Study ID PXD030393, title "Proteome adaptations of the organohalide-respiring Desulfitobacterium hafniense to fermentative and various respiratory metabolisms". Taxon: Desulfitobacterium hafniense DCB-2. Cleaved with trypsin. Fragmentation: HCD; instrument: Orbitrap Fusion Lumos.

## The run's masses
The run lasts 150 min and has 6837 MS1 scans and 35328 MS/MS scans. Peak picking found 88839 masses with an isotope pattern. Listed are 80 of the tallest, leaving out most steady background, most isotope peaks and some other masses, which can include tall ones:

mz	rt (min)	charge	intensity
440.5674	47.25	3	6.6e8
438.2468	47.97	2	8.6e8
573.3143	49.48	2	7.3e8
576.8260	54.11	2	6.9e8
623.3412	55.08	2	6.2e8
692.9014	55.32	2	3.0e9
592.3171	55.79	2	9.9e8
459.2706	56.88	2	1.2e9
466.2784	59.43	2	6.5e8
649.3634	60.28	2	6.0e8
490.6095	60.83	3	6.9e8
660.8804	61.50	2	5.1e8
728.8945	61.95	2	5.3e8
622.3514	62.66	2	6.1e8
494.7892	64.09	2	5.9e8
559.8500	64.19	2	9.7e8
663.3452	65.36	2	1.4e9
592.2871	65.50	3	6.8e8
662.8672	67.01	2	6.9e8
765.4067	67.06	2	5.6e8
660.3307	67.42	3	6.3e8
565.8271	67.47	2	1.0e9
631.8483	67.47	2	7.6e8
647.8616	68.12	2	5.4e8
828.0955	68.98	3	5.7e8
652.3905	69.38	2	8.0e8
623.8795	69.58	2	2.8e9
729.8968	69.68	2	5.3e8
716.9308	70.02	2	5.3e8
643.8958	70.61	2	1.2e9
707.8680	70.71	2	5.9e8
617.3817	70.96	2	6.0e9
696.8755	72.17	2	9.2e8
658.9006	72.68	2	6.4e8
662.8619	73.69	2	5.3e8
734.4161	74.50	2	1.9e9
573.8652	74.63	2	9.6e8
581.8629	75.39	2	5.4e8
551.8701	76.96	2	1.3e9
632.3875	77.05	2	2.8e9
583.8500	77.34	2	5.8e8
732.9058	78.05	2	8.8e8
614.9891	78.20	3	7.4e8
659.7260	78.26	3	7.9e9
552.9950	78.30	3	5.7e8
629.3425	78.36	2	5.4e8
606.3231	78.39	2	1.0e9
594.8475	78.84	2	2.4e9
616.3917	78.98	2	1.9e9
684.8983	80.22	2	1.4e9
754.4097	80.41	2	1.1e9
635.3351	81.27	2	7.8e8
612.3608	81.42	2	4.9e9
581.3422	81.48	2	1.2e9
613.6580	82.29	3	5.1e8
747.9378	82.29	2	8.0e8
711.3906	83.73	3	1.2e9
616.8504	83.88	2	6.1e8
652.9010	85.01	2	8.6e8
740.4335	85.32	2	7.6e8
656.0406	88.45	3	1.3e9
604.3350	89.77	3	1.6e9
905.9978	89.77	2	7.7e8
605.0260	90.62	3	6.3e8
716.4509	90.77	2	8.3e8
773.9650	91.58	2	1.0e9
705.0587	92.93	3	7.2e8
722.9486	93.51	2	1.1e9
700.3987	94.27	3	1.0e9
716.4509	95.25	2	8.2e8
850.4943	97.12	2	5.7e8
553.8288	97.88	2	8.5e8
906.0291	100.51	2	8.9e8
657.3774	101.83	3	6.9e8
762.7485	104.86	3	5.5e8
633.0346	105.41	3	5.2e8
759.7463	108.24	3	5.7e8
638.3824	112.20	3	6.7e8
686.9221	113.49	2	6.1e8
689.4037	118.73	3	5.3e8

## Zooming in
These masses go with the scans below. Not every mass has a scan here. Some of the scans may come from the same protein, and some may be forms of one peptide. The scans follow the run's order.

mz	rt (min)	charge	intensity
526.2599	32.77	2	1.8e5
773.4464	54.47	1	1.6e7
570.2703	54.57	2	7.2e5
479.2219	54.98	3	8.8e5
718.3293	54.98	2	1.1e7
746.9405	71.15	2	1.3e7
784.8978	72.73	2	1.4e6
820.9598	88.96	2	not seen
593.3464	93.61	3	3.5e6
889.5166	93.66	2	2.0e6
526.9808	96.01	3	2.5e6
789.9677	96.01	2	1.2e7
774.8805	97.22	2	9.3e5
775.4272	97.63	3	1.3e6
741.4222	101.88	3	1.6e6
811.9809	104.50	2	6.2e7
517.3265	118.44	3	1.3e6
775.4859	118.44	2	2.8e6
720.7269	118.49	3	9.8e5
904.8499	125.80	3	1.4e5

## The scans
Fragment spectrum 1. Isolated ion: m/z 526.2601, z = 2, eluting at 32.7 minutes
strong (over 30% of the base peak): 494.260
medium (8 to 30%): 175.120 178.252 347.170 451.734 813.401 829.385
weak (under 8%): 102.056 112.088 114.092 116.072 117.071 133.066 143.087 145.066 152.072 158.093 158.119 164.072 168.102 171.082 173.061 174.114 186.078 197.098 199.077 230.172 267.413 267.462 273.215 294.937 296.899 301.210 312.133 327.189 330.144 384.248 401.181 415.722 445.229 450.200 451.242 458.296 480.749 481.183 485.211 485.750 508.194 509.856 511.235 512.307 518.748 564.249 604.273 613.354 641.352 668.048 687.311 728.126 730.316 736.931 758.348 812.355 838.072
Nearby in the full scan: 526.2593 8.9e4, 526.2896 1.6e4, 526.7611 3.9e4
Labelled peaks: 175.12 [y1 +R], 347.17 [y3 +GD], 604.27 [y5 +QE], 301.21 [b1 +[+229.1629]-A], 158.09 [y1-NH3], 330.14 [y3-NH3], 687.31 [y6-CH4SO], 273.22 [a1], 494.26 [p-CH4SO^2], 102.06 [imm E], 112.09 [imm R-NH3], 230.17 [tag ion]
Ranked matches:
  [+229.1629]-AM[+15.9949]QEGDR - 40%
  anything else - 60%
Protein: GCN5-related N-acetyltransferase (Dhaf_3246, B8G1L2), if the peptide is right

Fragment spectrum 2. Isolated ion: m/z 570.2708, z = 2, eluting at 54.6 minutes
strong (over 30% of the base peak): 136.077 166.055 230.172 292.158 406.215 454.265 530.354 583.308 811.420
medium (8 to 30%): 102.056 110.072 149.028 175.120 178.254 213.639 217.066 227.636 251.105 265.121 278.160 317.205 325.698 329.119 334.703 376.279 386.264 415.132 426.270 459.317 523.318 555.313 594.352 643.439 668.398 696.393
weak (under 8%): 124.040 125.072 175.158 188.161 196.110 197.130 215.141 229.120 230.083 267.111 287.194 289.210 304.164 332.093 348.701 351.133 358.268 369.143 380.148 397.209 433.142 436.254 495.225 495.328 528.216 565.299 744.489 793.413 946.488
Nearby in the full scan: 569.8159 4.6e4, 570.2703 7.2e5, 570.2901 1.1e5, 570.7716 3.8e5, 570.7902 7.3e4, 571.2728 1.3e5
Labelled peaks: 166.06 [y1 +M[+15.9949]], 329.12 [y2 +Y], 317.21 [b1 +[+229.1629]-S], 454.27 [b2 +H], 583.31 [b3 +E], 696.39 [b4 +I], 348.70 [b4^2], 811.42 [b5 +D], 406.22 [b5^2], 265.12 [y2-CH4SO], 380.15 [y3-CH4SO], 436.25 [b2-H2O], 565.30 [b3-H2O], 793.41 [b5-H2O], 397.21 [b5-H2O^2], 289.21 [a1], 426.27 [a2], 555.31 [a3], 668.40 [a4], 229.12 [internal ID], 267.11 [internal HE], 495.23 [internal HEID], 102.06 [imm E], 110.07 [imm H], 136.08 [imm Y], 230.17 [tag ion]
Ranked matches:
  [+229.1629]-SHEIDYM[+15.9949] - 99%
Protein: Radical SAM domain protein (Dhaf_4178, B8FTU4)

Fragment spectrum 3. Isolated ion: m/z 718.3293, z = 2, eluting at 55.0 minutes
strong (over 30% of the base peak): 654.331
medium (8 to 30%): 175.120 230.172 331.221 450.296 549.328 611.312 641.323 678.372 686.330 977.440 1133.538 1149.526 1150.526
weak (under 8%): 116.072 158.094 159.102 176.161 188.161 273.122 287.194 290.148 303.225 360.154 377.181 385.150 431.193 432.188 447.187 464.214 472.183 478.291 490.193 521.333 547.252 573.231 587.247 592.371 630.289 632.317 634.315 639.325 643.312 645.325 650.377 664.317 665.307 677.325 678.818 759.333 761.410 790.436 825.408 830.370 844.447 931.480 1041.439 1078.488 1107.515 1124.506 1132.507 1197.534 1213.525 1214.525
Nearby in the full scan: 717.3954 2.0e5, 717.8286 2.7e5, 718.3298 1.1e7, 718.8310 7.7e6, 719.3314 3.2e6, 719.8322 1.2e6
Labelled peaks: 175.12 [y1 +R], 290.15 [y2 +D], 377.18 [y3 +S], 464.21 [y4 +S], 331.22 [b1 +[+229.1629]-T], 478.29 [b2 +F], 549.33 [b3 +A], 678.37 [b4 +E], 825.41 [b5 +M[+15.9949]], 158.09 [y1-NH3], 273.12 [y2-NH3], 360.15 [y3-NH3], 447.19 [y4-NH3], 547.25 [y5-CH4SO], 1041.44 [y9-CH4SO], 761.41 [b5-CH4SO], 1197.53 [b9-CH4SO], 303.23 [a1], 450.30 [a2], 521.33 [a3], 650.38 [a4], 686.33 [p-CH4SO^2], 230.17 [tag ion]
Ranked matches:
  [+229.1629]-TFAEM[+15.9949]M[+15.9949]SSDR - 99%
Protein: GCN5-related N-acetyltransferase (Dhaf_3246, B8G1L2)

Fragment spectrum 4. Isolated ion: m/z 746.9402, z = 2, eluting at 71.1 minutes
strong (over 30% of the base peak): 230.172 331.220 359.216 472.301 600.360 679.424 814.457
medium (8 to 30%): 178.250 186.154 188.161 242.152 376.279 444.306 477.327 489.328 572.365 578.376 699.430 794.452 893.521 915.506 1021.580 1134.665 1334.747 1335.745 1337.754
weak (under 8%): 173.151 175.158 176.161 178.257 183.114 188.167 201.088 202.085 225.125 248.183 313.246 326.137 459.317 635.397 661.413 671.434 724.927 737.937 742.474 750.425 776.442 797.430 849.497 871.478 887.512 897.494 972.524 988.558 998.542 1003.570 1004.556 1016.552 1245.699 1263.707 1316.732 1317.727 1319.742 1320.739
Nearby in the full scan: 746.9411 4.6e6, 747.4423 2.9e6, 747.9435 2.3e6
Labelled peaks: 376.28 [y1 +K[+229.1629]], 477.33 [y2 +T], 578.38 [y3 +T], 679.42 [y4 +T], 794.45 [y5 +D], 893.52 [y6 +V], 1021.58 [y7 +Q], 1134.67 [y8 +L], 359.22 [b1 +[+229.1629]-E], 472.30 [b2 +L], 600.36 [b3 +Q], 699.43 [b4 +V], 814.46 [b5 +D], 915.51 [b6 +T], 1016.55 [b7 +T], 459.32 [y2-H2O], 661.41 [y4-H2O], 776.44 [y5-H2O], 1003.57 [y7-H2O], 1004.56 [y7-NH3], 797.43 [b5-NH3], 897.49 [b6-H2O], 998.54 [b7-H2O], 331.22 [a1], 444.31 [a2], 572.37 [a3], 671.43 [a4], 887.51 [a6], 988.56 [a7], 737.94 [p-H2O^2], 242.15 [internal LQ], 230.17 [tag ion]
Ranked matches:
  [+229.1629]-ELQVDTTTK[+229.1629] - 99%
Protein: Diadenylate cyclase (dacA, B8FX09)

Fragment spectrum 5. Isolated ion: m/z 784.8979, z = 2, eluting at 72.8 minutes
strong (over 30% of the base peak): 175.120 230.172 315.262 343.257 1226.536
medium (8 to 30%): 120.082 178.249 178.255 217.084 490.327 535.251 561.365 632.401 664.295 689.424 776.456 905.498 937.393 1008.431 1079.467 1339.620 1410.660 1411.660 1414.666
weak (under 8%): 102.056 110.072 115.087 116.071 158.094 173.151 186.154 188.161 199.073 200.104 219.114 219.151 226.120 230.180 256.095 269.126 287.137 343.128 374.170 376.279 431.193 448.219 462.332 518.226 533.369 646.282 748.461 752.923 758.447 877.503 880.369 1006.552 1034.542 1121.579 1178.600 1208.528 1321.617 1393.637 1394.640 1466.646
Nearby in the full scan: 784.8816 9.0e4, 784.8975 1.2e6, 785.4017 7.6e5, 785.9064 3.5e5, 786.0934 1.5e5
Labelled peaks: 175.12 [y1 +R], 448.22 [y4 +GSE], 535.25 [y5 +S], 664.30 [y6 +E], 880.37 [y8 +SE], 937.39 [y9 +G], 1008.43 [y10 +A], 1079.47 [y11 +A], 1226.54 [y12 +F], 343.26 [b1 +[+229.1629]-L], 490.33 [b2 +F], 561.37 [b3 +A], 632.40 [b4 +A], 689.42 [b5 +G], 776.46 [b6 +S], 905.50 [b7 +E], 1034.54 [b8 +E], 1121.58 [b9 +S], 1178.60 [b10 +G], 158.09 [y1-NH3], 287.14 [y2-NH3], 374.17 [y3-NH3], 431.19 [y4-NH3], 518.23 [y5-NH3], 646.28 [y6-H2O], 1208.53 [y12-H2O], 758.45 [b6-H2O], 315.26 [a1], 462.33 [a2], 533.37 [a3], 748.46 [a6], 877.50 [a7], 1006.55 [a8], 199.07 [internal SE-H2O], 200.10 [internal AAG], 217.08 [internal SE], 219.11 [internal FA], 102.06 [imm E], 120.08 [imm F], 230.17 [tag ion]
Ranked matches:
  [+229.1629]-LFAAGSEESGSER - 99%
Protein: Nuclease SbcCD subunit D (sbcD, B8FW37)

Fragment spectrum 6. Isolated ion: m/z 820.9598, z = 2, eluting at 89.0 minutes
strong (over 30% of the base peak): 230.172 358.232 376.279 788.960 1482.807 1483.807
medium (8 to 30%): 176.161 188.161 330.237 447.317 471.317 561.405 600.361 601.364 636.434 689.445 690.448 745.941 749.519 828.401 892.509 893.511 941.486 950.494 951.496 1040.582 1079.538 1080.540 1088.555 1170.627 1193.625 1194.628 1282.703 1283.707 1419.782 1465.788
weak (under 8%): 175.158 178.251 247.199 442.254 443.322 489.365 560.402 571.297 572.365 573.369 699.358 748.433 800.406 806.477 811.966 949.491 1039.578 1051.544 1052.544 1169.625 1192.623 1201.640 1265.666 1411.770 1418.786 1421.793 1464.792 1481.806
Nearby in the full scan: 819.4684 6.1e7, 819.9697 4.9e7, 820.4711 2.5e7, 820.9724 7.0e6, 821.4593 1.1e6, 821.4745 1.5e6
Labelled peaks: 376.28 [y1 +K[+229.1629]], 489.37 [y2 +L], 636.43 [y3 +F], 749.52 [y4 +L], 230.17 [tag ion]
Ranked matches:
  [+229.1629]-M[+15.9949]EEQELFLK[+229.1629] - 90%
Protein: Nuclease SbcCD subunit D (sbcD, B8FW37)

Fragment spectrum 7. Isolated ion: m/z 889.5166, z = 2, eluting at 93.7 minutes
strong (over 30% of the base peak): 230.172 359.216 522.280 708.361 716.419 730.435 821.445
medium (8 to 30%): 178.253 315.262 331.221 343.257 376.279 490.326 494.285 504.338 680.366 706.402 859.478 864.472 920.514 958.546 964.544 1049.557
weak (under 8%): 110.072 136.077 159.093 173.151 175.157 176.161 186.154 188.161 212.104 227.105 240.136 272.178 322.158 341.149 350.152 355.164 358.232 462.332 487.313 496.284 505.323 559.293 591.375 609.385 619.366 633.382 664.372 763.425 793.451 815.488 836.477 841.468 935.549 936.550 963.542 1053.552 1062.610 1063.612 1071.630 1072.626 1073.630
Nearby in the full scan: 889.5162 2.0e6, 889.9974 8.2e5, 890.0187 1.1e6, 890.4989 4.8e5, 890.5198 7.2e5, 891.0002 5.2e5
Labelled peaks: 376.28 [y1 +K[+229.1629]], 505.32 [y2 +E], 619.37 [y3 +N], 716.42 [y4 +P], 815.49 [y5 +V], 1072.63 [y8 +GTV], 343.26 [b1 +[+229.1629]-L], 490.33 [b2 +F], 591.38 [b3 +T], 706.40 [b4 +N[+0.9840]], 763.43 [b5 +G], 864.47 [b6 +T], 963.54 [b7 +V], 1062.61 [b8 +V], 487.31 [y2-H2O], 315.26 [a1], 462.33 [a2], 836.48 [a6], 935.55 [a7], 341.15 [internal PNE], 230.17 [tag ion], 1073.63 [y8 M+1]
Ranked matches:
  [+229.1629]-LFTN[+0.9840]GTVVPNEK[+229.1629] - 99%
Protein: Radical SAM domain protein (Dhaf_4178, B8FTU4)

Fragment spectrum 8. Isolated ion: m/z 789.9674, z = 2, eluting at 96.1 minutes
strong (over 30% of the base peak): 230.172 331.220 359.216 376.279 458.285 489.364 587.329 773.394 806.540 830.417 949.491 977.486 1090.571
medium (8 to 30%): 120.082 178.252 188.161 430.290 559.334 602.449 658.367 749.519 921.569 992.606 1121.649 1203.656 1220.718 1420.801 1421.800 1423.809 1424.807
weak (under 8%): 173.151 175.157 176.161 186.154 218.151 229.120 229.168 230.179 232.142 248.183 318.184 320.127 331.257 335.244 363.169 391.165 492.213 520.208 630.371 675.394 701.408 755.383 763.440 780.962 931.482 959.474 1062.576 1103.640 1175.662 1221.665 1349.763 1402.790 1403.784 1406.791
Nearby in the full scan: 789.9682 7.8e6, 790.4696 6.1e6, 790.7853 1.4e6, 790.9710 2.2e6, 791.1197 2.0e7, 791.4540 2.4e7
Labelled peaks: 376.28 [y1 +K[+229.1629]], 489.36 [y2 +L], 602.45 [y3 +I], 749.52 [y4 +F], 806.54 [y5 +G], 921.57 [y6 +D], 992.61 [y7 +A], 1121.65 [y8 +E], 1220.72 [y9 +V], 359.22 [b1 +[+229.1629]-E], 458.29 [b2 +V], 587.33 [b3 +E], 658.37 [b4 +A], 773.39 [b5 +D], 830.42 [b6 +G], 977.49 [b7 +F], 1090.57 [b8 +I], 1203.66 [b9 +L], 1103.64 [y8-H2O], 755.38 [b5-H2O], 959.47 [b7-H2O], 331.22 [a1], 430.29 [a2], 559.33 [a3], 630.37 [a4], 949.49 [a7], 1062.58 [a8], 1175.66 [a9], 780.96 [p-H2O^2], 229.12 [internal VE], 318.18 [internal GFI], 320.13 [internal DGF], 391.17 [internal ADGF], 120.08 [imm F], 230.17 [tag ion]
Ranked matches:
  [+229.1629]-EVEADGFILK[+229.1629] - 99%
Protein: UspA domain protein (Dhaf_1164, B8G108)

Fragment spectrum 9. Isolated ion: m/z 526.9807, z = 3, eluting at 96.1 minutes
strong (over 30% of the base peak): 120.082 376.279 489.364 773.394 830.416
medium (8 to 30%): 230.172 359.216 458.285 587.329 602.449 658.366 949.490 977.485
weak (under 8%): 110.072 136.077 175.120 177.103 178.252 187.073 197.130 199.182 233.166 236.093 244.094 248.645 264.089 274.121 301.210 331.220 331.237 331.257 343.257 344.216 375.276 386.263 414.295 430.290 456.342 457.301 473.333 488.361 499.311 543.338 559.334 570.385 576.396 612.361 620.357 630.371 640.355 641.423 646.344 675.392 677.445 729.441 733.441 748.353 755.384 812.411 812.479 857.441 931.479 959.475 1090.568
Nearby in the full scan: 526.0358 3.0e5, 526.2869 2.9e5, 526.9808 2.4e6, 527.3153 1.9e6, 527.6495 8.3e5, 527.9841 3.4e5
The same neutral mass as scan 8, at another charge and at about the same time. The peaks in common include that scan's b4, b5, b6, b7, b8, y1, y2 and y3.
Labelled peaks: 376.28 [y1 +K[+229.1629]], 489.36 [y2 +L], 602.45 [y3 +I], 359.22 [b1 +[+229.1629]-E], 458.29 [b2 +V], 587.33 [b3 +E], 658.37 [b4 +A], 773.39 [b5 +D], 830.42 [b6 +G], 977.49 [b7 +F], 1090.57 [b8 +I], 640.36 [b4-H2O], 755.38 [b5-H2O], 812.41 [b6-H2O], 959.48 [b7-H2O], 331.22 [a1], 430.29 [a2], 559.33 [a3], 630.37 [a4], 949.49 [a7], 187.07 [internal AD], 244.09 [internal ADG], 120.08 [imm F], 230.17 [tag ion]
Ranked matches:
  [+229.1629]-EVEADGFILK[+229.1629] - 99%
Protein: UspA domain protein (Dhaf_1164, B8G108)

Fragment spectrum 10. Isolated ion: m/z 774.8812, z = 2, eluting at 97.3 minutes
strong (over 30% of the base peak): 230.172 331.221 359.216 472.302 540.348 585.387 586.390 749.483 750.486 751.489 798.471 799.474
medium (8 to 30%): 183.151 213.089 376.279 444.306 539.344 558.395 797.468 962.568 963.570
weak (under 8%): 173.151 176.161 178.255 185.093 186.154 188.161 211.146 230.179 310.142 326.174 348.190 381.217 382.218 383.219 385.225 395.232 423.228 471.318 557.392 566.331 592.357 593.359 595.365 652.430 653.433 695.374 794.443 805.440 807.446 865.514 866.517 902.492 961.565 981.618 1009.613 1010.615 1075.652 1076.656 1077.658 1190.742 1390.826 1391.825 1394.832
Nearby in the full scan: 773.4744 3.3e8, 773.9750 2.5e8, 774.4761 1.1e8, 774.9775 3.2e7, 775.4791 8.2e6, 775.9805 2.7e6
Labelled peaks: none
Ranked matches: not identified

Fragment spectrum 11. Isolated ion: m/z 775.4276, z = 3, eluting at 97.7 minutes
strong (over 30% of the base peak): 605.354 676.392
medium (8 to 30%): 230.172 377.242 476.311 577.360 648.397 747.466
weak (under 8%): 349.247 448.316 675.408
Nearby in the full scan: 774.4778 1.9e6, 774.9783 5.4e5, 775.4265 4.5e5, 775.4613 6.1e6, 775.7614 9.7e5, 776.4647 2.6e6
Labelled peaks: 230.17 [tag ion]
Ranked matches:
  [+229.1629]-EINELQQLIDQHK[+229.1629]EE - 60%
  anything else - 40%
Protein: Transcriptional repressor, CopY family (Dhaf_0730, B8FW08), if the peptide is right

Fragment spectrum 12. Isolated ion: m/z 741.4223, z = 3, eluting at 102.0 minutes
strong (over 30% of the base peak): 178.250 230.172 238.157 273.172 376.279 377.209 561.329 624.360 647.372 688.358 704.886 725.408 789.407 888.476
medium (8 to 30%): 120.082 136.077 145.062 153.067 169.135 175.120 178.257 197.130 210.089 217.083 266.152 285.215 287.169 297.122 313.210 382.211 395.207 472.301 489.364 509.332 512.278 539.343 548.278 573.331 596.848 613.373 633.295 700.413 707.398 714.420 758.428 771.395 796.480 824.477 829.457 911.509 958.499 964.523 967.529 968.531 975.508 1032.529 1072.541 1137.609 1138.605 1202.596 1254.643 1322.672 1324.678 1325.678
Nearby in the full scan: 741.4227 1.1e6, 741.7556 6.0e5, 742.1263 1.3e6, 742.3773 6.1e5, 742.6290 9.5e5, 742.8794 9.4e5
Labelled peaks: 376.28 [y1 +K[+229.1629]], 539.34 [y2 +Y], 472.30 [b2 +[+229.1629]-LE], 700.41 [b4 +VE], 829.46 [b5 +E], 958.50 [b6 +E], 1072.54 [b7 +N], 136.08 [imm Y], 230.17 [tag ion]
Ranked matches:
  [+229.1629]-LEVEEENVQAISLYK[+229.1629] - 99%
Protein: GCN5-related N-acetyltransferase (Dhaf_3246, B8G1L2)

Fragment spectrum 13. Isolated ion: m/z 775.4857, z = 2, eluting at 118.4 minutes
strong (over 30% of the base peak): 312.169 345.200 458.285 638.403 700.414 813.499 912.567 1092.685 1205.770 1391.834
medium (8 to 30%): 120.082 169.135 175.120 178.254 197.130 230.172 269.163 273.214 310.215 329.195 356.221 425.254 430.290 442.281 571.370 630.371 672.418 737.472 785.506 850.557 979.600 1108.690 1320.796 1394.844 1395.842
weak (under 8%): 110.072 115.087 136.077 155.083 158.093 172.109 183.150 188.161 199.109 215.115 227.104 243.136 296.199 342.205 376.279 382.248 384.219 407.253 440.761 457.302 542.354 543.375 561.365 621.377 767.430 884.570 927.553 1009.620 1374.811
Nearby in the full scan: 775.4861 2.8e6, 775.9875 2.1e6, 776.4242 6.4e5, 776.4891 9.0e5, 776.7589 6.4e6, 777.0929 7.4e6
Labelled peaks: 175.12 [y1 +R], 329.20 [y3 +PG], 442.28 [y4 +L], 638.40 [y6 +PV], 737.47 [y7 +V], 850.56 [y8 +I], 979.60 [y9 +E], 1092.69 [y10 +L], 1205.77 [y11 +I], 345.20 [b1 +[+229.1629]-D], 458.29 [b2 +I], 571.37 [b3 +L], 700.41 [b4 +E], 813.50 [b5 +I], 912.57 [b6 +V], 1009.62 [b7 +P], 1108.69 [b8 +V], 158.09 [y1-NH3], 215.12 [y2-NH3], 312.17 [y3-NH3], 425.25 [y4-NH3], 621.38 [y6-NH3], 430.29 [a2], 543.38 [a3], 672.42 [a4], 785.51 [a5], 884.57 [a6], 155.08 [internal PG], 169.14 [internal VP-CO], 197.13 [internal VP], 243.14 [internal LE], 296.20 [internal VPV], 310.22 [internal IVP], 342.21 [internal EIV], 356.22 [internal ILE], 230.17 [tag ion]
Ranked matches:
  [+229.1629]-DILEIVPVLPGR - 99%
Protein: Nuclease SbcCD subunit D (sbcD, B8FW37)

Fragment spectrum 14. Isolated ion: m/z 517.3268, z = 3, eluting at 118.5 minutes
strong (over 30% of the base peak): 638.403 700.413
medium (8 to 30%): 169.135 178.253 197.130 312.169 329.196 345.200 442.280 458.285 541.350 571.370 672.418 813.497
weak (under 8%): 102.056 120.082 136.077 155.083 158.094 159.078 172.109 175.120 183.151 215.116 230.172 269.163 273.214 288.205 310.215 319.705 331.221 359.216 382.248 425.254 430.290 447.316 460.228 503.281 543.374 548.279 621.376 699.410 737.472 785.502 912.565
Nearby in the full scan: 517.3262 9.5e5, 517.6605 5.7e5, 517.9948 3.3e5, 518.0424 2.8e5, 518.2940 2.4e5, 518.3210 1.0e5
The same neutral mass as scan 13, at another charge and at about the same time. Recurring here: that scan's b4, b5, b6, y1, y3, y4, y6 and y7.
Labelled peaks: 175.12 [y1 +R], 329.20 [y3 +PG], 442.28 [y4 +L], 541.35 [y5 +V], 638.40 [y6 +P], 319.71 [y6^2], 737.47 [y7 +V], 345.20 [b1 +[+229.1629]-D], 458.29 [b2 +I], 571.37 [b3 +L], 700.41 [b4 +E], 813.50 [b5 +I], 912.57 [b6 +V], 158.09 [y1-NH3], 215.12 [y2-NH3], 312.17 [y3-NH3], 425.25 [y4-NH3], 621.38 [y6-NH3], 430.29 [a2], 543.37 [a3], 672.42 [a4], 785.50 [a5], 155.08 [internal PG], 169.14 [internal VP-CO], 197.13 [internal VP], 310.22 [internal IVP], 102.06 [imm E], 230.17 [tag ion]
Ranked matches:
  [+229.1629]-DILEIVPVLPGR - 99%
Protein: Nuclease SbcCD subunit D (sbcD, B8FW37)

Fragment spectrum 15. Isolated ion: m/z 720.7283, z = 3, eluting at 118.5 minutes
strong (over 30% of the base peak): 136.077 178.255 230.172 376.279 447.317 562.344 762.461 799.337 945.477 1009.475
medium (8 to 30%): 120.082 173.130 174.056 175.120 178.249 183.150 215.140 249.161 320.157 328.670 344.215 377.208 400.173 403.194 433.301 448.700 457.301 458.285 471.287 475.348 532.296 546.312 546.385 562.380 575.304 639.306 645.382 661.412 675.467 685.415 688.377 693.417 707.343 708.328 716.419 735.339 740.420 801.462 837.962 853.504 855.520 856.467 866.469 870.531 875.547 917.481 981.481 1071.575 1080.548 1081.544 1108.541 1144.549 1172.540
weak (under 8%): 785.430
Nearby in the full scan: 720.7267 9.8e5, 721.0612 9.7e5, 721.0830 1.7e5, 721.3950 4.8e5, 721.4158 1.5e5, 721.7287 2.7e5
Labelled peaks: 376.28 [y1 +K[+229.1629]], 447.32 [y2 +A], 562.34 [y3 +D], 661.41 [y4 +V], 762.46 [y5 +T], 875.55 [y6 +L], 377.21 [b1 +[+229.1629]-M[+15.9949]], 639.31 [b3 +FD], 799.34 [b4 +C[+57.0215]], 1009.48 [b6 +PL], 1172.54 [b7 +Y], 575.30 [b3-CH4SO], 735.34 [b4-CH4SO], 945.48 [b6-CH4SO], 1108.54 [b7-CH4SO], 981.48 [a6], 1144.55 [a7], 215.14 [internal LT], 120.08 [imm F], 136.08 [imm Y], 230.17 [tag ion]
Ranked matches:
  [+229.1629]-M[+15.9949]FDC[+57.0215]PLYILTVDAK[+229.1629] - 99%
Protein: UspA domain protein (Dhaf_1164, B8G108)

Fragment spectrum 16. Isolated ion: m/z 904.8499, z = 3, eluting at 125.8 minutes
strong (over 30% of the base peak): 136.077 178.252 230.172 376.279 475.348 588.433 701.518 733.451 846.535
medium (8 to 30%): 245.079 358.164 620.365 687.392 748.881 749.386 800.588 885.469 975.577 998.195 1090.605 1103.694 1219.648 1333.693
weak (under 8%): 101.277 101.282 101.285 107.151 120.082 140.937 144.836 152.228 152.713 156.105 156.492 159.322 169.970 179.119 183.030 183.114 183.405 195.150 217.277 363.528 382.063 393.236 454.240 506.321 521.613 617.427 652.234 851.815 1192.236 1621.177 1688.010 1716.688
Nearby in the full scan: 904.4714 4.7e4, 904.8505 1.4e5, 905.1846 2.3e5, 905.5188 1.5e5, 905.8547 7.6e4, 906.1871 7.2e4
Labelled peaks: 376.28 [y1 +K[+229.1629]], 475.35 [y2 +V], 588.43 [y3 +L], 701.52 [y4 +I], 800.59 [y5 +V], 1103.69 [y8 +SES], 393.24 [b1 +[+229.1629]-Y], 506.32 [b2 +L], 620.37 [b3 +N], 733.45 [b4 +I], 846.54 [b5 +L], 975.58 [b6 +E], 1090.61 [b7 +D], 1219.65 [b8 +E], 1333.69 [b9 +N], 245.08 [internal ED], 358.16 [internal LED], 136.08 [imm Y], 230.17 [tag ion]
Ranked matches:
  [+229.1629]-YLNILEDENYLSESVILVK[+229.1629] - 99%
Protein: Radical SAM domain protein (Dhaf_4178, B8FTU4)

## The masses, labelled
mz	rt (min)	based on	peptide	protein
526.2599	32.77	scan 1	[+229.1629]-AM[+15.9949]QEGDR (only a guess)	GCN5-related N-acetyltransferase (B8G1L2), if the peptide is right
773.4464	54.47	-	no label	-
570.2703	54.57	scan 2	[+229.1629]-SHEIDYM[+15.9949]	Radical SAM domain protein (B8FTU4)
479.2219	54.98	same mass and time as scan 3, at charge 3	[+229.1629]-TFAEM[+15.9949]M[+15.9949]SSDR	GCN5-related N-acetyltransferase (B8G1L2)
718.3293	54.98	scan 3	[+229.1629]-TFAEM[+15.9949]M[+15.9949]SSDR	GCN5-related N-acetyltransferase (B8G1L2)
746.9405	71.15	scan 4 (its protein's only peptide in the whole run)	[+229.1629]-ELQVDTTTK[+229.1629]	dacA (rests on one peptide)
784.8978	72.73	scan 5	[+229.1629]-LFAAGSEESGSER	sbcD
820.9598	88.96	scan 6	[+229.1629]-M[+15.9949]EEQELFLK[+229.1629]	sbcD
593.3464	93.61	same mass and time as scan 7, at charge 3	[+229.1629]-LFTN[+0.9840]GTVVPNEK[+229.1629]	Radical SAM domain protein (B8FTU4)
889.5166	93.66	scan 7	[+229.1629]-LFTN[+0.9840]GTVVPNEK[+229.1629]	Radical SAM domain protein (B8FTU4)
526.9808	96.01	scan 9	[+229.1629]-EVEADGFILK[+229.1629]	UspA domain protein (B8G108)
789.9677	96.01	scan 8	[+229.1629]-EVEADGFILK[+229.1629]	UspA domain protein (B8G108)
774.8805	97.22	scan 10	no label	-
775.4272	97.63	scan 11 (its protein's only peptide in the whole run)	[+229.1629]-EINELQQLIDQHK[+229.1629]EE (uncertain)	Transcriptional repressor, CopY family (B8FW08), if the peptide is right (rests on one peptide)
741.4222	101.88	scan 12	[+229.1629]-LEVEEENVQAISLYK[+229.1629]	GCN5-related N-acetyltransferase (B8G1L2)
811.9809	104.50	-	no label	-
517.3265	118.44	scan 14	[+229.1629]-DILEIVPVLPGR	sbcD
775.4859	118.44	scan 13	[+229.1629]-DILEIVPVLPGR	sbcD
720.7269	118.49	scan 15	[+229.1629]-M[+15.9949]FDC[+57.0215]PLYILTVDAK[+229.1629]	UspA domain protein (B8G108)
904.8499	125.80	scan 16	[+229.1629]-YLNILEDENYLSESVILVK[+229.1629]	Radical SAM domain protein (B8FTU4)

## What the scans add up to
- Scans 2, 7 and 16: 3 peptides of Radical SAM domain protein (Dhaf_4178, B8FTU4). These scans cover residues 12-30, 274-285 and 323-329 of its 440 residues.
- Scans 3 and 12: 2 peptides of GCN5-related N-acetyltransferase (Dhaf_3246, B8G1L2). These scans cover residues 38-47 and 116-130 of its 147 residues. Scan 1 may belong here too.
- Scans 5, 6, 13 and 14: 3 peptides of Nuclease SbcCD subunit D (sbcD, B8FW37). These scans cover residues 21-29, 198-210 and 343-354 of its 409 residues.
- Scans 8, 9 and 15: 2 peptides of UspA domain protein (Dhaf_1164, B8G108). These scans cover residues 35-48 and 70-79 of its 227 residues.